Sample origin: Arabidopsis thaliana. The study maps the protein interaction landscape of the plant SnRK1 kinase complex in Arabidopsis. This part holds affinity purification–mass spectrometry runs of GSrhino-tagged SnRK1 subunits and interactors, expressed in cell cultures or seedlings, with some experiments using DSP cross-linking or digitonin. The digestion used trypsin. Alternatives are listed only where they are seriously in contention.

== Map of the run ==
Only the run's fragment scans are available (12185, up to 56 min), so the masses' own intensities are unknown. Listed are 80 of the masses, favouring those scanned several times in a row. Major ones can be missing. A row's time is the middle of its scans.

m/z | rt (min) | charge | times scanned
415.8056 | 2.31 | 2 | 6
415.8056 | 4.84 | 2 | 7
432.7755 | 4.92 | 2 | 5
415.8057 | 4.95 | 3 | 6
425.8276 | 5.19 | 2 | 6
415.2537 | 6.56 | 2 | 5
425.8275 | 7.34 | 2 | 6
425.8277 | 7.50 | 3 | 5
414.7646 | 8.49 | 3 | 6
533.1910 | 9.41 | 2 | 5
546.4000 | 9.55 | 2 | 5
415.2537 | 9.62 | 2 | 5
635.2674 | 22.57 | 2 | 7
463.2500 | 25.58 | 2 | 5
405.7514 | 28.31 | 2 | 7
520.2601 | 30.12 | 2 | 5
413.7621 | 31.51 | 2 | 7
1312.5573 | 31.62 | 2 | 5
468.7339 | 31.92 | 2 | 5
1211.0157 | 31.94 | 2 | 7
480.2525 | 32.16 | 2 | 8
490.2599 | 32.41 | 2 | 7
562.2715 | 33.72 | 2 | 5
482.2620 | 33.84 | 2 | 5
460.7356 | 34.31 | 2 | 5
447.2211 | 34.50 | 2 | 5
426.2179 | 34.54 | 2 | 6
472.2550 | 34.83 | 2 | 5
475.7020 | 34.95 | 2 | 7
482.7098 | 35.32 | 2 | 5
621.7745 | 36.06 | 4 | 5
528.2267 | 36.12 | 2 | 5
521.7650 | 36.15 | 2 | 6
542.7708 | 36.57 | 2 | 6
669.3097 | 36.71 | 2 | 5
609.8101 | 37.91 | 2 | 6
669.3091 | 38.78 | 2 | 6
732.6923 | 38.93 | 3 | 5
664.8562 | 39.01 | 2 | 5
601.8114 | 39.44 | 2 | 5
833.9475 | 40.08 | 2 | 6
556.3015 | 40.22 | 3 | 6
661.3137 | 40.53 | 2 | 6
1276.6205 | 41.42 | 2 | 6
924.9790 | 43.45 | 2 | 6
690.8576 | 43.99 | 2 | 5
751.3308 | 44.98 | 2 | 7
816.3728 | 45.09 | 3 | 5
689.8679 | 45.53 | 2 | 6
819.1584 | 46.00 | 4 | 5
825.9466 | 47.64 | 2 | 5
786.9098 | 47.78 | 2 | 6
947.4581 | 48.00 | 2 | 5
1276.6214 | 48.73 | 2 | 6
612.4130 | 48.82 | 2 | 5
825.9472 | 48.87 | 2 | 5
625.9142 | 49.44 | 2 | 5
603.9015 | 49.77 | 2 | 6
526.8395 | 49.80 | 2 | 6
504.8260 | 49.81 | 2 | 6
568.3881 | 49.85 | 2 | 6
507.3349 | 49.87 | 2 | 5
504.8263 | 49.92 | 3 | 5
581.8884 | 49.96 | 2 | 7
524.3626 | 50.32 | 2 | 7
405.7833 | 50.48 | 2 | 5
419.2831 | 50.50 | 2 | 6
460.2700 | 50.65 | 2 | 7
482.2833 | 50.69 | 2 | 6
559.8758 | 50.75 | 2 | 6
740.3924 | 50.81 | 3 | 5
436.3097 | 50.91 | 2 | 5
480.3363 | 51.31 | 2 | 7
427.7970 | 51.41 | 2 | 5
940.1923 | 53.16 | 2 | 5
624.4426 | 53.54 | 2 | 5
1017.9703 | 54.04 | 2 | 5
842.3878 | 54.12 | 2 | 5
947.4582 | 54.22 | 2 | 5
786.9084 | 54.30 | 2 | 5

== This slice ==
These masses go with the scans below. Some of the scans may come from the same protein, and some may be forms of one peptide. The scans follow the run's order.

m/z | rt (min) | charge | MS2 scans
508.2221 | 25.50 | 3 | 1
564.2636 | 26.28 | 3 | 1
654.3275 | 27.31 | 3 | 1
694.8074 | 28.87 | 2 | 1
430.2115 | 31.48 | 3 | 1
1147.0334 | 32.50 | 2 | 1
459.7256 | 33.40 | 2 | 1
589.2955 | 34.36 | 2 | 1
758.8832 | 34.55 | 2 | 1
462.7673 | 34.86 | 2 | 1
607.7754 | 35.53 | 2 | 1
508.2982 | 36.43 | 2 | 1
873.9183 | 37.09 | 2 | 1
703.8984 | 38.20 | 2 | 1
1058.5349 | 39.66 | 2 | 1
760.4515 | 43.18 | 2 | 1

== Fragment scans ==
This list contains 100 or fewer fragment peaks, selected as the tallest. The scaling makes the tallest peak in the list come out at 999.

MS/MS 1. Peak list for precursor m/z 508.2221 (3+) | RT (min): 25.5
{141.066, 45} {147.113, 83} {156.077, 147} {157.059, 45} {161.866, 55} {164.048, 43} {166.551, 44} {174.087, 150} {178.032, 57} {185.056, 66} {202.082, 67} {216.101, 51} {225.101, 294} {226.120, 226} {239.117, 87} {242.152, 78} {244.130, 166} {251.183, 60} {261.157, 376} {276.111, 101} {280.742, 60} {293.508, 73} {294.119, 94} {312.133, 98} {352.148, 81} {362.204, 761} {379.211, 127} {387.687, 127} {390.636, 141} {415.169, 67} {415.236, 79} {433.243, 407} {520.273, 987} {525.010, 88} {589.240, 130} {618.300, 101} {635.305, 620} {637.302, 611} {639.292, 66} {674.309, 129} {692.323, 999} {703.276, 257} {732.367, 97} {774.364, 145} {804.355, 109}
Shortlist:
- NSSHYNQGDSATNK	0.99
From: Protein MODIFIER OF SNC1 1 (MOS1, Q9SB63)
Ions assigned: 147.113 is y(1); 174.087 is a(2); 185.056 is b(2)-NH3; 202.082 is b(2); 225.101 is internal SH; 244.130 is y(2)-NH3; 261.157 is y(2); 294.119 is internal SSH-H2O; 312.133 is internal SSH; 352.148 is b(6)²⁺; 362.204 is y(3); 415.236 is y(4)-H2O; 433.243 is y(4); 520.273 is y(5); 589.240 is b(5); 635.305 is y(6); 674.309 is y(7)-H2O; 692.323 is y(7); 703.276 is b(6)

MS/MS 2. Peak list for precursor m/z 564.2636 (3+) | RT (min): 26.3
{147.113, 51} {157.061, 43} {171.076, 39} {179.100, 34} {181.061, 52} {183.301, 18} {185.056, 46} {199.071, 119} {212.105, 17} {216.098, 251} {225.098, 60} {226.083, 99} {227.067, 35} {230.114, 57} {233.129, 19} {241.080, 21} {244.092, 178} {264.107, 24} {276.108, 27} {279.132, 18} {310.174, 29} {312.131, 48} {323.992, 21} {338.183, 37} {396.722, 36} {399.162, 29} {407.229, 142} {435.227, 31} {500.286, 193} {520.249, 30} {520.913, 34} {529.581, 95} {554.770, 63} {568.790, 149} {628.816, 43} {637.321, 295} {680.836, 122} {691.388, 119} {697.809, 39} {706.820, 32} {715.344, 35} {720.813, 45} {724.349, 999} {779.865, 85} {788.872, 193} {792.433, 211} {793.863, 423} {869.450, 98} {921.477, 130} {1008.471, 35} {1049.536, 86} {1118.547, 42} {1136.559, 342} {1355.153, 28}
Shortlist:
- NESSHSQETQRPYK	0.99
From: Protein MODIFIER OF SNC1 1 (MOS1, Q9SB63)
Ions assigned: 147.113 is y(1); 212.105 is internal TQ-H2O; 216.098 is a(2); 225.098 is internal SH; 226.083 is b(2)-H2O; 227.067 is b(2)-NH3; 230.114 is internal TQ; 244.092 is b(2); 310.174 is y(2); 312.131 is internal SSH; 396.722 is y(6)²⁺; 399.162 is internal SSHS; 407.229 is y(3); 568.790 is y(9)²⁺; 637.321 is y(10)²⁺; 680.836 is y(11)²⁺; 691.388 is y(5); 715.344 is y(12)-H2O²⁺; 724.349 is y(12)²⁺; 779.865 is y(13)-H2O²⁺; 788.872 is y(13)²⁺; 792.433 is y(6); 921.477 is y(7); 1049.536 is y(8); 1118.547 is y(9)-H2O; 1136.559 is y(9)

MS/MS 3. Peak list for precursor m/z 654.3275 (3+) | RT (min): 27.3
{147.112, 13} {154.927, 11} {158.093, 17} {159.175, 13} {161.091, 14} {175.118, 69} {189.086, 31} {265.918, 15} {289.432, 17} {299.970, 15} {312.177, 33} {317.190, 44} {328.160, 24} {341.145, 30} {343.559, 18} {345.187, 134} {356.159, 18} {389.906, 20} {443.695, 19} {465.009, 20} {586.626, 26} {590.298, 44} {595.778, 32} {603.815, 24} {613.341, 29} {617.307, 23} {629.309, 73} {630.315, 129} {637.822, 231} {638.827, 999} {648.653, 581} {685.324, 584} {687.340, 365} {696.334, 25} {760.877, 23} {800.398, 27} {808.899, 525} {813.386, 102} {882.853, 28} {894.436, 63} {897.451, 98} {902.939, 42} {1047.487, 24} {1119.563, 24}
Shortlist:
- STRPQDAGPHARPPSSSGR	0.99
From: Protein MODIFIER OF SNC1 1 (MOS1, Q9SB63)
Ions assigned: 158.093 is y(1)-NH3; 161.091 is a(2); 175.118 is y(1); 189.086 is b(2); 317.190 is a(3); 328.160 is b(3)-NH3; 341.145 is internal PQD; 345.187 is b(3); 590.298 is y(6); 629.309 is b(12)-NH3²⁺; 630.315 is y(13)-NH3²⁺; 637.822 is b(12)²⁺; 638.827 is y(13)²⁺; 648.653 is prec-NH3³⁺; 685.324 is b(6); 687.340 is y(7); 696.334 is y(14)²⁺; 808.899 is y(16)²⁺; 813.386 is b(8); 897.451 is y(9)-NH3; 1047.487 is b(10)

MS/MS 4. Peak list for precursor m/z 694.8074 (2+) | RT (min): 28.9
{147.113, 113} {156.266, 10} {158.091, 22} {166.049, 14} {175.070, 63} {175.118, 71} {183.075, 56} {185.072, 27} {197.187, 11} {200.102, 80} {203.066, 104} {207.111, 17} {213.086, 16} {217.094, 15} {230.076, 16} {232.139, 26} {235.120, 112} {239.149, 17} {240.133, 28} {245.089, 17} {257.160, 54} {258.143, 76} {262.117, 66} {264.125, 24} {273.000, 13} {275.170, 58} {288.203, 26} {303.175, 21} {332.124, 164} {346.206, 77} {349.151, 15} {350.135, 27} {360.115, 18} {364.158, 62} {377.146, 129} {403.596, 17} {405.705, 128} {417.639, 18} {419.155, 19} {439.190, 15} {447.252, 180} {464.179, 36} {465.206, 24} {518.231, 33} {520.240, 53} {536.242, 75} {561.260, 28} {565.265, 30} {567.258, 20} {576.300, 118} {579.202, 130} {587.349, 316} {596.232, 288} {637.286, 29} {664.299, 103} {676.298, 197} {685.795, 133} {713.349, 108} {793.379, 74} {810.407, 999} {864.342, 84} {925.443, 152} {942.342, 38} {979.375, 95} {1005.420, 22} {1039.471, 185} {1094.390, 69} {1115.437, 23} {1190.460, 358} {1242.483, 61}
Shortlist:
- DSFNDPHETAQK	0.99
From: GBF-interacting protein 1-like (GIP1L, A4FVR1)
Ions assigned: 147.113 is y(1); 175.070 is a(2); 200.102 is internal AQ; 203.066 is b(2); 213.086 is internal DP; 230.076 is internal ND; 257.160 is y(2)-H2O; 258.143 is y(2)-NH3; 262.117 is internal FN; 275.170 is y(2); 332.124 is b(3)-H2O; 346.206 is y(3); 349.151 is internal SFN; 350.135 is b(3); 364.158 is internal PHE; 377.146 is internal FND; 405.705 is y(7)²⁺; 439.190 is internal HETA; 447.252 is y(4); 464.179 is b(4); 465.206 is internal PHET; 520.240 is y(9)²⁺; 536.242 is internal PHETA; 576.300 is y(5); 579.202 is b(5); 637.286 is y(11)²⁺; 664.299 is internal PHETAQ; 685.795 is prec-H2O²⁺; 713.349 is y(6); 793.379 is y(7)-NH3; 810.407 is y(7); 925.443 is y(8); 942.342 is b(8); 1039.471 is y(9); 1242.483 is b(11)

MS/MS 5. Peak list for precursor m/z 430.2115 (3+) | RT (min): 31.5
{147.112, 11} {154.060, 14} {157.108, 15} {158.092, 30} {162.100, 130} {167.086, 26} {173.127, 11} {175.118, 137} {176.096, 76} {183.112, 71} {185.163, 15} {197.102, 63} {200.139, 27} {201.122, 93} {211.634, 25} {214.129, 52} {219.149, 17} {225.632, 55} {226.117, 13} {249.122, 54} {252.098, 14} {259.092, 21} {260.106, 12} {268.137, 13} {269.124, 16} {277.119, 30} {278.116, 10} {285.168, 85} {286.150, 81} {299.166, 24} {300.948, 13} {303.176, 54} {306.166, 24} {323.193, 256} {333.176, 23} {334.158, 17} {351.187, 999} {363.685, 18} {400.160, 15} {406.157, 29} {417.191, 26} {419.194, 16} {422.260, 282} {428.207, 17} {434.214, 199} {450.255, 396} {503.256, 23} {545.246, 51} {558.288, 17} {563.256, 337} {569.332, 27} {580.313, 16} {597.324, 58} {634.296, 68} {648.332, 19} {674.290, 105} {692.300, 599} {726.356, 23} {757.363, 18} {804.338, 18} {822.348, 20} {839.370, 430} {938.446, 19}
Shortlist:
- RGHVFEEMQR	0.99
From: Elongation factor 2 (LOS1, Q9ASR1)
Ions assigned: 157.108 is y(1)-H2O; 158.092 is y(1)-NH3; 175.118 is y(1); 176.096 is b(3)²⁺; 197.102 is b(2)-NH3; 214.129 is b(2); 225.632 is b(4)²⁺; 249.122 is internal FE-CO; 259.092 is internal EE; 260.106 is internal MQ; 277.119 is internal FE; 285.168 is y(2)-H2O; 286.150 is y(2)-NH3; 299.166 is b(5)²⁺; 303.176 is y(2); 323.193 is a(3); 333.176 is b(3)-H2O; 334.158 is b(3)-NH3; 351.187 is b(3); 363.685 is b(6)²⁺; 406.157 is internal FEE; 417.191 is y(3)-NH3; 422.260 is a(4); 428.207 is b(7)²⁺; 434.214 is y(3); 450.255 is b(4); 545.246 is y(4)-H2O; 563.256 is y(4); 569.332 is a(5); 597.324 is b(5); 674.290 is y(5)-H2O; 692.300 is y(5); 822.348 is y(6)-NH3; 839.370 is y(6); 938.446 is y(7)

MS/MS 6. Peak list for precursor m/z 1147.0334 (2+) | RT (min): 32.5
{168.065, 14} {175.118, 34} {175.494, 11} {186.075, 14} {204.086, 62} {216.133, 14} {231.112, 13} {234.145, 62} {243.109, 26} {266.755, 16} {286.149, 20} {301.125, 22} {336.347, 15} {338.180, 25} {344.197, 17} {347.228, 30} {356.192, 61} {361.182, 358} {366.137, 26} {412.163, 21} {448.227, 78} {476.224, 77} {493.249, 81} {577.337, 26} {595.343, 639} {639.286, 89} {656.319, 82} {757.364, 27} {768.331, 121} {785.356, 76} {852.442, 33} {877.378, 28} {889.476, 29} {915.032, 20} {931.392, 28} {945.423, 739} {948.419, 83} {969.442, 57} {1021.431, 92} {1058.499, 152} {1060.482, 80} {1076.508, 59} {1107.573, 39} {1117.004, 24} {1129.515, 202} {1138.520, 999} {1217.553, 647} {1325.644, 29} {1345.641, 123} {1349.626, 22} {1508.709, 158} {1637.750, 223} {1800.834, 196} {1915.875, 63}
Shortlist:
- QNLHYEYKPVGSHTYDGER	0.99
From: Protein MODIFIER OF SNC1 1 (MOS1, Q9SB63)
Ions assigned: 175.118 is y(1); 243.109 is b(2); 286.149 is y(2)-H2O; 338.180 is b(3)-H2O; 356.192 is b(3); 361.182 is y(3); 476.224 is b(4)-NH3; 493.249 is b(4); 656.319 is b(5); 757.364 is a(6); 768.331 is b(6)-NH3; 785.356 is b(6); 877.378 is y(7); 931.392 is b(7)-NH3; 948.419 is b(7); 969.442 is y(16)²⁺; 1021.431 is y(9); 1058.499 is b(8)-H2O; 1076.508 is b(8); 1138.520 is prec-NH3²⁺; 1217.553 is y(11); 1345.641 is y(12); 1508.709 is y(13); 1637.750 is y(14)

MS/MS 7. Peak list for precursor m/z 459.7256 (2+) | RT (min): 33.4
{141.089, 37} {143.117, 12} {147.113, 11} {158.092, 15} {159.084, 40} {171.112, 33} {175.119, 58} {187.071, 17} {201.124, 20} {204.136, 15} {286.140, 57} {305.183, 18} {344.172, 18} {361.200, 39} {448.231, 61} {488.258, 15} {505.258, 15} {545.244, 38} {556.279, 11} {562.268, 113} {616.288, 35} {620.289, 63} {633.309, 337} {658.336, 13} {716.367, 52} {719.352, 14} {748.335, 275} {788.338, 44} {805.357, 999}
Shortlist:
- IGDANSWR	0.99
From: Protein MODIFIER OF SNC1 1 (MOS1, Q9SB63)
Ions assigned: 143.117 is a(2); 158.092 is y(1)-NH3; 171.112 is b(2); 175.119 is y(1); 187.071 is internal DA; 286.140 is b(3); 344.172 is y(2)-NH3; 361.200 is y(2); 448.231 is y(3); 545.244 is y(4)-NH3; 562.268 is y(4); 616.288 is y(5)-NH3; 633.309 is y(5); 748.335 is y(6); 788.338 is y(7)-NH3; 805.357 is y(7)

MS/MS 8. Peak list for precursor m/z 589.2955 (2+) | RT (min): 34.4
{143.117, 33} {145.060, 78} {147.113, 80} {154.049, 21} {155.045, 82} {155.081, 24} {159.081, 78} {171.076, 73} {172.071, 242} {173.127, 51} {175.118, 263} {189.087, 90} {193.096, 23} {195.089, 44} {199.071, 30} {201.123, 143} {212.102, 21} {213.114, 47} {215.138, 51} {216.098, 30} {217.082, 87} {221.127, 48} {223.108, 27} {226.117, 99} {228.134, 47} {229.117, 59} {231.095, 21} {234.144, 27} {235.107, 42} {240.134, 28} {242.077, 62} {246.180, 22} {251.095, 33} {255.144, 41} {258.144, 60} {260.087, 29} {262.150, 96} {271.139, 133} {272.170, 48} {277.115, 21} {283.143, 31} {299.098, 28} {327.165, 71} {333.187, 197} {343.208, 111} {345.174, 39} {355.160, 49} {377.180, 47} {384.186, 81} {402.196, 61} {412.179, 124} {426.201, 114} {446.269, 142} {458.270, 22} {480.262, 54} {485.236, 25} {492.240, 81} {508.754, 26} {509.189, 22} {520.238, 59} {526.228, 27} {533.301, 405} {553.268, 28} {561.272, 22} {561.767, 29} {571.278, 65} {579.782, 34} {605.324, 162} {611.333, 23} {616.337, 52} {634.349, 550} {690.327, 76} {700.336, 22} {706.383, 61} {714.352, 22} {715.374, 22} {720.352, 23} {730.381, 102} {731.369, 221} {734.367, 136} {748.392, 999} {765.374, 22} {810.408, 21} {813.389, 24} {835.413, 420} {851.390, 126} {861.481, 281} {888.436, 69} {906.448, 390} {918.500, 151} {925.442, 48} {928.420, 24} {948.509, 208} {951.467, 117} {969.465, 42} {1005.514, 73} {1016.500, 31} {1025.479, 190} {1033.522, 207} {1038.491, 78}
Shortlist:
- GSN(+0.98)GLNTSLASR	0.99
From: Uncharacterized protein (AXX17_At3g44550, A0A178V8C7)
Ions assigned: 145.060 is b(2); 171.076 is internal TS-H2O; 173.127 is internal SL-CO; 175.118 is y(1); 189.087 is internal TS; 201.123 is internal SL; 216.098 is internal NT; 228.134 is internal LN; 242.077 is b(3)-H2O; 260.087 is b(3); 262.150 is y(2); 299.098 is b(4)-H2O; 333.187 is y(3); 412.179 is b(5)-H2O; 446.269 is y(4); 508.754 is y(10)-NH3²⁺; 526.228 is b(6)-H2O; 533.301 is y(5); 616.337 is y(6)-H2O; 634.349 is y(6); 730.381 is y(7)-H2O; 731.369 is y(7)-NH3; 748.392 is y(7); 861.481 is y(8); 918.500 is y(9); 1016.500 is y(10)-NH3; 1033.522 is y(10)

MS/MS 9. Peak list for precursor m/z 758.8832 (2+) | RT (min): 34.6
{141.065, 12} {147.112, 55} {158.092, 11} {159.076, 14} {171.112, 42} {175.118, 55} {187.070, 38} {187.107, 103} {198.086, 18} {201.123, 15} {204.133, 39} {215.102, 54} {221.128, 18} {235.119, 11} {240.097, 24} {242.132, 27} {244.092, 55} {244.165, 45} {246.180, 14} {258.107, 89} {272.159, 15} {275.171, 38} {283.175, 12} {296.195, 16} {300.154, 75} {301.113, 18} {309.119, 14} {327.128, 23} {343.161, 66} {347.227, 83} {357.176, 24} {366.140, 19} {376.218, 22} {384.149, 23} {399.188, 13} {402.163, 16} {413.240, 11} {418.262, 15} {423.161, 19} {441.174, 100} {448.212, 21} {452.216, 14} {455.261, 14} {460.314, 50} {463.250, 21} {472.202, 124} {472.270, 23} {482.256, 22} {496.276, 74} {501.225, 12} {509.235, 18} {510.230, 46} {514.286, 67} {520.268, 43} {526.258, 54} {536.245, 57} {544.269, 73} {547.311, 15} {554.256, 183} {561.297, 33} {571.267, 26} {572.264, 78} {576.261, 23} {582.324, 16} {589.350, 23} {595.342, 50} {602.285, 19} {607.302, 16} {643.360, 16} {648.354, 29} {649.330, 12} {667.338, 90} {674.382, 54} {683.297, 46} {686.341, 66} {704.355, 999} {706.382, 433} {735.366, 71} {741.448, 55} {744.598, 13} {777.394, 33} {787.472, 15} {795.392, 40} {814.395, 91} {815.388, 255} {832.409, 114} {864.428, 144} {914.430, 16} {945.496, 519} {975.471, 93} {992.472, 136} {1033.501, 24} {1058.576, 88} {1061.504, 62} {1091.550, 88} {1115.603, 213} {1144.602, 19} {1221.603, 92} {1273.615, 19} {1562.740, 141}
Shortlist:
- GGEGTGILQPSGSTAGK	0.99
From: Protein MODIFIER OF SNC1 1 (MOS1, Q9SB63)
Ions assigned: 141.065 is internal GT-H2O; 147.112 is y(1); 159.076 is internal GT; 171.112 is internal GI; 187.070 is internal GE; 187.107 is y(2)-NH3; 204.133 is y(2); 244.092 is b(3); 272.159 is internal TGI; 275.171 is y(3); 301.113 is b(4); 376.218 is y(4); 384.149 is b(5)-H2O; 402.163 is b(5); 441.174 is b(6)-H2O; 463.250 is y(5); 501.225 is internal PSGSTA; 520.268 is y(6); 544.269 is a(7); 554.256 is b(7)-H2O; 572.264 is b(7); 607.302 is y(7); 667.338 is b(8)-H2O; 686.341 is y(8)-H2O; 704.355 is y(8); 795.392 is b(9)-H2O; 814.395 is y(9)-H2O; 815.388 is y(9)-NH3; 832.409 is y(9); 945.496 is y(10); 1058.576 is y(11); 1115.603 is y(12)

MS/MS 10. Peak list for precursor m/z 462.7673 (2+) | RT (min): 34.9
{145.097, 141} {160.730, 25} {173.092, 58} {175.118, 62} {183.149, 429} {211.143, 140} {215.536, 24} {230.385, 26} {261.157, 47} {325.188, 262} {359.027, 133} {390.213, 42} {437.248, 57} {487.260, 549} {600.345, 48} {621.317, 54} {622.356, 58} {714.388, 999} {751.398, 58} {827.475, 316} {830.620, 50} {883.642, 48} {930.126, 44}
Shortlist:
- PINLPSQR	0.99
From: Protein MODIFIER OF SNC1 1 (MOS1, Q9SB63)
Ions assigned: 175.118 is y(1); 183.149 is a(2); 211.143 is b(2); 325.188 is b(3); 390.213 is y(3); 487.260 is y(4); 600.345 is y(5); 622.356 is b(6); 714.388 is y(6); 827.475 is y(7)

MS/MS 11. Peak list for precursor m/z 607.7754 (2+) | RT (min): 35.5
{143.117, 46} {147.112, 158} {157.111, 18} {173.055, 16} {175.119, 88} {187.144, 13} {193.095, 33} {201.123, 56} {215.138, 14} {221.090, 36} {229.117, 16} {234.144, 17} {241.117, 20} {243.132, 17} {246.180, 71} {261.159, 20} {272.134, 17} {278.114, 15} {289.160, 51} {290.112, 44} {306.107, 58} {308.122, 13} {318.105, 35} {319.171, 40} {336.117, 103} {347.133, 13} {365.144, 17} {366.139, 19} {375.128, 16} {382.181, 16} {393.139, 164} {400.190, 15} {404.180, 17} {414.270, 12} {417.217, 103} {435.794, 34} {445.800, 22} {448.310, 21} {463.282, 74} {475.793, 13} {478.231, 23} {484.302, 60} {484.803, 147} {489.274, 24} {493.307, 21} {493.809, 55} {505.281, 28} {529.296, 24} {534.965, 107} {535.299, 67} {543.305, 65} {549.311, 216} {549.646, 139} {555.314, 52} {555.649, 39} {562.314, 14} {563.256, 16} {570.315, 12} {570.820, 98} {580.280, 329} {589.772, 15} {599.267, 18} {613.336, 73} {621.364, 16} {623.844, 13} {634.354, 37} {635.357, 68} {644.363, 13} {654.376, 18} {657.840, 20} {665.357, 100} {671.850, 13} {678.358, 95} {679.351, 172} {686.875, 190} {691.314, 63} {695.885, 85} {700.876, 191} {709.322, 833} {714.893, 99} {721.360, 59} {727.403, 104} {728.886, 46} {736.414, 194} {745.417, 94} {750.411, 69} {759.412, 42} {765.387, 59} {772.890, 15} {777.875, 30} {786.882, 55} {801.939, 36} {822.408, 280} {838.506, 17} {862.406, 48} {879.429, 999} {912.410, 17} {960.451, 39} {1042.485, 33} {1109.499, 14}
Shortlist:
- DGYGIEYQNR	0.99
From: Uncharacterized protein (AXX17_At3g44550, A0A178V8C7)
Ions assigned: 173.055 is b(2); 175.119 is y(1); 193.095 is internal GY-CO; 215.138 is internal IE-CO; 221.090 is internal GY; 243.132 is internal IE; 272.134 is y(2)-NH3; 278.114 is internal GYG; 289.160 is y(2); 308.122 is a(3); 318.105 is b(3)-H2O; 336.117 is b(3); 365.144 is a(4); 375.128 is b(4)-H2O; 393.139 is b(4); 400.190 is y(3)-NH3; 417.217 is y(3); 563.256 is y(4)-NH3; 580.280 is y(4); 599.267 is prec-NH3²⁺; 691.314 is y(5)-H2O; 709.322 is y(5); 822.408 is y(6); 862.406 is y(7)-NH3; 879.429 is y(7); 1042.485 is y(8)

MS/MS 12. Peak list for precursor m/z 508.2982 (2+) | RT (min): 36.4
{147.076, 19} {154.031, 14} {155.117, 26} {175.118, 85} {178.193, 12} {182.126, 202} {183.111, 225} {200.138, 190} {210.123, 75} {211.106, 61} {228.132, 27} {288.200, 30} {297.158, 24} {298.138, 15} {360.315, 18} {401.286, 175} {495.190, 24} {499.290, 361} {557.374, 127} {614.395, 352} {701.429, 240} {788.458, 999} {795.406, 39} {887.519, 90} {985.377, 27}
Shortlist: unknown

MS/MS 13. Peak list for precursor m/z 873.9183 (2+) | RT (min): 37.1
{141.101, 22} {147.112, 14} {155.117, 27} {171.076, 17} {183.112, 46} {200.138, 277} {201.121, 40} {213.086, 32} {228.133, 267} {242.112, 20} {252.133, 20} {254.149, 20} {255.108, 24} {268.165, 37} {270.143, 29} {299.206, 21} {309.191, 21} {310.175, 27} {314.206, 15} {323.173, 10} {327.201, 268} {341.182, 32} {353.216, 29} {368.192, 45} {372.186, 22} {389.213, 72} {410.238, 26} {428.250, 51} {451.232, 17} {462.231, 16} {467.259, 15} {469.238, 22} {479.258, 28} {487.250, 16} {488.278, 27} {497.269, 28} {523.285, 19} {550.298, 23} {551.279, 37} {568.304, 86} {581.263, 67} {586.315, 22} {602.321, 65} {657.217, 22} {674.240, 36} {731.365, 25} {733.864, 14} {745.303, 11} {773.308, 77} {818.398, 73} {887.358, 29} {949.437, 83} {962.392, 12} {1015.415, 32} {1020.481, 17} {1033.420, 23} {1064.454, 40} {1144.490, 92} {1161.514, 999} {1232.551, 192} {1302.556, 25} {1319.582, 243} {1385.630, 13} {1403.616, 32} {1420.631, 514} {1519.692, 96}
Shortlist:
- NLVTSAPDMSENVNQK	0.99
From: Protein MODIFIER OF SNC1 1 (MOS1, Q9SB63)
Ions assigned: 147.112 is y(1); 183.112 is internal VT-H2O; 200.138 is a(2); 201.121 is internal VT; 213.086 is internal PD; 228.133 is b(2); 299.206 is a(3); 309.191 is b(3)-H2O; 310.175 is b(3)-NH3; 314.206 is internal LVT; 327.201 is b(3); 372.186 is y(3)-NH3; 389.213 is y(3); 410.238 is b(4)-H2O; 428.250 is b(4); 488.278 is y(4); 497.269 is b(5)-H2O; 568.304 is b(6)-H2O; 581.263 is y(10)²⁺; 586.315 is b(6); 602.321 is y(5); 674.240 is internal PDMSEN; 731.365 is y(6); 818.398 is y(7); 949.437 is y(8); 1064.454 is y(9); 1144.490 is y(10)-NH3; 1161.514 is y(10); 1232.551 is y(11); 1302.556 is y(12)-NH3; 1319.582 is y(12); 1403.616 is y(13)-NH3; 1420.631 is y(13); 1519.692 is y(14)

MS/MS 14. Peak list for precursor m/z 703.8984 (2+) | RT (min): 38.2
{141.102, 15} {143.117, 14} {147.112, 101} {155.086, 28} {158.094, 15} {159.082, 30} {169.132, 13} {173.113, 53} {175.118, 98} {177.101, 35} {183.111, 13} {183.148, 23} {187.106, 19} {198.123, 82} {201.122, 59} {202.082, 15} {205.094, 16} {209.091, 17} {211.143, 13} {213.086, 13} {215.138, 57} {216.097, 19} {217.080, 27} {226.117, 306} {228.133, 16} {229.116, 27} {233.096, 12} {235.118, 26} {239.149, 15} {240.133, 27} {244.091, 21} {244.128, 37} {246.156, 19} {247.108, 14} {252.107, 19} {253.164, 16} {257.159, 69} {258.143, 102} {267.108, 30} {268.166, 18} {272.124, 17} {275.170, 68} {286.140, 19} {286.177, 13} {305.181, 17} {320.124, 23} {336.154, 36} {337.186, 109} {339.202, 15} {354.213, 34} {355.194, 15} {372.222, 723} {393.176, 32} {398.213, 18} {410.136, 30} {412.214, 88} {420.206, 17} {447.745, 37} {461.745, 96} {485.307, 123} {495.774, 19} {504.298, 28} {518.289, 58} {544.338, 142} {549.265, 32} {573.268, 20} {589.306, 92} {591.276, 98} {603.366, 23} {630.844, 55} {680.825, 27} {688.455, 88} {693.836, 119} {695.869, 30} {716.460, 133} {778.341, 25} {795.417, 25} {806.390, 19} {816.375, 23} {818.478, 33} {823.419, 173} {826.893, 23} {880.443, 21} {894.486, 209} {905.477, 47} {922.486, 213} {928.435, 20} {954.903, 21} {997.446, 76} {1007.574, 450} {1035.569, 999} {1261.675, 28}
Shortlist:
- GFDLRPHVLPQK	0.99
From: Uncharacterized protein (AXX17_At3g44550, A0A178V8C7)
Ions assigned: 147.112 is y(1); 177.101 is a(2); 183.148 is internal LP-CO; 198.123 is internal PQ-CO; 201.122 is internal DL-CO; 205.094 is b(2); 211.143 is internal LP; 226.117 is internal PQ; 229.116 is internal DL; 235.118 is internal PH; 257.159 is y(2)-H2O; 258.143 is y(2)-NH3; 275.170 is y(2); 320.124 is b(3); 339.202 is internal LPQ; 354.213 is y(3)-H2O; 355.194 is y(3)-NH3; 372.222 is y(3); 412.214 is b(7)²⁺; 461.745 is b(8)²⁺; 485.307 is y(4); 504.298 is internal LRPH; 518.289 is b(9)²⁺; 544.338 is y(9)²⁺; 589.306 is b(5); 630.844 is b(11)²⁺; 795.417 is a(7); 806.390 is b(7)-NH3; 818.478 is y(7); 823.419 is b(7); 894.486 is a(8); 922.486 is b(8); 1007.574 is a(9); 1035.569 is b(9)

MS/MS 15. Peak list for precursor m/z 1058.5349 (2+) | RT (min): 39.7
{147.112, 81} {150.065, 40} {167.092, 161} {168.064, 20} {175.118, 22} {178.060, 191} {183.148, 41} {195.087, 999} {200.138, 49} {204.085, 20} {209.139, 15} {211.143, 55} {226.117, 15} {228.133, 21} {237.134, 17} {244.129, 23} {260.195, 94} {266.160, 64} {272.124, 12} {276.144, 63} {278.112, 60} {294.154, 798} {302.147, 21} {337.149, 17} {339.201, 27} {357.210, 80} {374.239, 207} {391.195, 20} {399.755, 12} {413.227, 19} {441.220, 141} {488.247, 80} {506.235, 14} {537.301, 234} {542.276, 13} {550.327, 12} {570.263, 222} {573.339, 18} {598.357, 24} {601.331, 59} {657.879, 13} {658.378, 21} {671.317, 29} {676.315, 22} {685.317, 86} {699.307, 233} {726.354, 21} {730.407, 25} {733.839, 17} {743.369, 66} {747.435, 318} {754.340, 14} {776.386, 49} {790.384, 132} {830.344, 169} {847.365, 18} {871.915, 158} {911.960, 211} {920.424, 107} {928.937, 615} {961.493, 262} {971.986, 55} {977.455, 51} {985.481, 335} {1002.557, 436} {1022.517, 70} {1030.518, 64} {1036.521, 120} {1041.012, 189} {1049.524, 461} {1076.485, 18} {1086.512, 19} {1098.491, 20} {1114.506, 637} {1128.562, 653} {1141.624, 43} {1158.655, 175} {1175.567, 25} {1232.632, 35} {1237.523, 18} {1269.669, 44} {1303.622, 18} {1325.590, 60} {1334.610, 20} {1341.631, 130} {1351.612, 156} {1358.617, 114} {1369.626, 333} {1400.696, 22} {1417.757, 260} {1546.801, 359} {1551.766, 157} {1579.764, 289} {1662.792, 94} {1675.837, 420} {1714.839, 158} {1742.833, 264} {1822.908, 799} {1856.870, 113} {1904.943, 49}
Shortlist:
- GHVFEEMQRPGTPLYNIK	0.99
From: Elongation factor 2 (LOS1, Q9ASR1)
Ions assigned: 147.112 is y(1); 167.092 is a(2); 183.148 is internal PL-CO; 195.087 is b(2); 200.138 is internal NI-CO; 209.139 is internal HV-CO; 211.143 is internal PL; 228.133 is internal NI; 237.134 is internal HV; 260.195 is y(2); 266.160 is a(3); 276.144 is b(3)-H2O; 278.112 is internal YN; 294.154 is b(3); 357.210 is y(3)-NH3; 374.239 is y(3); 391.195 is internal LYN; 413.227 is a(4); 441.220 is b(4); 488.247 is internal PLYN; 537.301 is y(4); 570.263 is b(5); 601.331 is internal PLYNI; 676.315 is b(12)-H2O²⁺; 685.317 is b(12)²⁺; 699.307 is b(6); 730.407 is y(6)-NH3; 733.839 is b(13)²⁺; 747.435 is y(6); 790.384 is b(14)²⁺; 830.344 is b(7); 871.915 is b(15)²⁺; 911.960 is y(15)²⁺; 920.424 is b(16)-NH3²⁺; 928.937 is b(16)²⁺; 961.493 is y(16)²⁺; 985.481 is b(17)²⁺; 1002.557 is y(9); 1049.524 is prec-H2O²⁺; 1086.512 is a(9); 1114.506 is b(9); 1141.624 is y(10)-NH3; 1158.655 is y(10); 1341.631 is a(12); 1351.612 is b(12)-H2O; 1369.626 is b(12); 1417.757 is y(12); 1546.801 is y(13); 1551.766 is a(14); 1579.764 is b(14); 1675.837 is y(14); 1714.839 is a(15); 1742.833 is b(15); 1822.908 is y(15); 1856.870 is b(16); 1904.943 is y(16)-NH3

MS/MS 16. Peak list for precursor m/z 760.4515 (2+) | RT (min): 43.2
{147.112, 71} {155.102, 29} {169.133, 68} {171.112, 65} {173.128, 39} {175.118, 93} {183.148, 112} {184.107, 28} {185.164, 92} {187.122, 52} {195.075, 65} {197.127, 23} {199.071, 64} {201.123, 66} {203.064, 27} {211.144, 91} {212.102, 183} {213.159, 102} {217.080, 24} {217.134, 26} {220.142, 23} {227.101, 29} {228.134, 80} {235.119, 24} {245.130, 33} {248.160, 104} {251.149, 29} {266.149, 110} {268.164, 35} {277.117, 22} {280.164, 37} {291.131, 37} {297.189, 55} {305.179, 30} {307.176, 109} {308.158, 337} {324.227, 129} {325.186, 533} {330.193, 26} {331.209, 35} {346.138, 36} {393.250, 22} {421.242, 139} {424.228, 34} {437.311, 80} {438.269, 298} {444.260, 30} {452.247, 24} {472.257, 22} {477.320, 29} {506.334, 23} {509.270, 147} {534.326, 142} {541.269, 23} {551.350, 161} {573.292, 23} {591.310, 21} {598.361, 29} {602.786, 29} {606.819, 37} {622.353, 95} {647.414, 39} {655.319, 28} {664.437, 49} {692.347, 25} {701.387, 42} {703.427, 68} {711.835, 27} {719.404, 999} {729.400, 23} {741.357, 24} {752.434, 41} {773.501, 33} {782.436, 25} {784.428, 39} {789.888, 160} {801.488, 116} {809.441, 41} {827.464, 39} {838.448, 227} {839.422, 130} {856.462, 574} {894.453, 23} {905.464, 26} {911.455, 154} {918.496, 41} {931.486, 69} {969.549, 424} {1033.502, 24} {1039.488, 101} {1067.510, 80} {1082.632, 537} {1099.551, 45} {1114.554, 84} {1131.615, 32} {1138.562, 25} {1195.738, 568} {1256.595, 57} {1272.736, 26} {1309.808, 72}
Shortlist:
- NPILLLHPLGGFTK	0.99
From: ATP sulfurylase 1, chloroplastic (APS1, Q9LIK9) (or a close relative)
Ions assigned: 147.112 is y(1); 171.112 is internal LG; 183.148 is internal PI-CO; 184.107 is a(2); 195.075 is b(2)-NH3; 211.144 is internal PI; 212.102 is b(2); 228.134 is internal LGG; 235.119 is internal HP; 248.160 is y(2); 251.149 is internal LH; 268.164 is internal PLG; 297.189 is a(3); 307.176 is b(3)-H2O; 308.158 is b(3)-NH3; 324.227 is internal PIL; 325.186 is b(3); 421.242 is b(4)-NH3; 437.311 is internal PILL; 438.269 is b(4); 452.247 is y(4); 472.257 is internal PLGGF; 477.320 is internal LLLH; 509.270 is y(5); 534.326 is b(5)-NH3; 551.350 is b(5); 598.361 is y(11)²⁺; 622.353 is y(6); 647.414 is b(6)-NH3; 664.437 is b(6); 703.427 is y(13)²⁺; 719.404 is y(7); 773.501 is a(7); 801.488 is b(7); 838.448 is y(8)-H2O; 856.462 is y(8); 969.549 is y(9); 1082.632 is y(10); 1272.736 is b(12)

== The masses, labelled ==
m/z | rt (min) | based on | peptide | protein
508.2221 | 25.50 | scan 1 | NSSHYNQGDSATNK | MOS1
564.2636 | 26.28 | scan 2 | NESSHSQETQRPYK | MOS1
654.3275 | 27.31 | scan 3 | STRPQDAGPHARPPSSSGR | MOS1
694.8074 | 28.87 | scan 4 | DSFNDPHETAQK | GIP1L
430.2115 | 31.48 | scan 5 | RGHVFEEMQR | LOS1
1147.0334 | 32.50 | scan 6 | QNLHYEYKPVGSHTYDGER | MOS1
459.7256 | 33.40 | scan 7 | IGDANSWR | MOS1
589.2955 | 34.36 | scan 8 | GSN(+0.98)GLNTSLASR | Uncharacterized protein (A0A178V8C7)
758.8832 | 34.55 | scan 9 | GGEGTGILQPSGSTAGK | MOS1
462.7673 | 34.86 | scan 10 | PINLPSQR | MOS1
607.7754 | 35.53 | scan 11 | DGYGIEYQNR | Uncharacterized protein (A0A178V8C7)
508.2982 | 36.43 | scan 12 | unassigned | -
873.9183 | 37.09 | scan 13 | NLVTSAPDMSENVNQK | MOS1
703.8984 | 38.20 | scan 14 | GFDLRPHVLPQK | Uncharacterized protein (A0A178V8C7)
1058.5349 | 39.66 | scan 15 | GHVFEEMQRPGTPLYNIK | LOS1
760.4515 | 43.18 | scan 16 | NPILLLHPLGGFTK | APS1 (or a close relative)

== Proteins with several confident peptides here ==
- Scans 1, 2, 3, 6, 7, 9, 10 and 13: 8 peptides of Protein MODIFIER OF SNC1 1 (MOS1, Q9SB63). These scans cover residues 30-37, 205-223, 240-247, 426-439, 567-580, 1030-1045, 1049-1065 and 1345-1363 of its 1412 residues.
- Scans 5 and 15: 2 peptides of Elongation factor 2 (LOS1, Q9ASR1). These scans cover residues 752-770 of its 843 residues.
- Scans 8, 11 and 14: 3 peptides of Uncharacterized protein (AXX17_At3g44550, A0A178V8C7). These scans cover residues 146-157, 314-325 and 440-449 of its 2221 residues.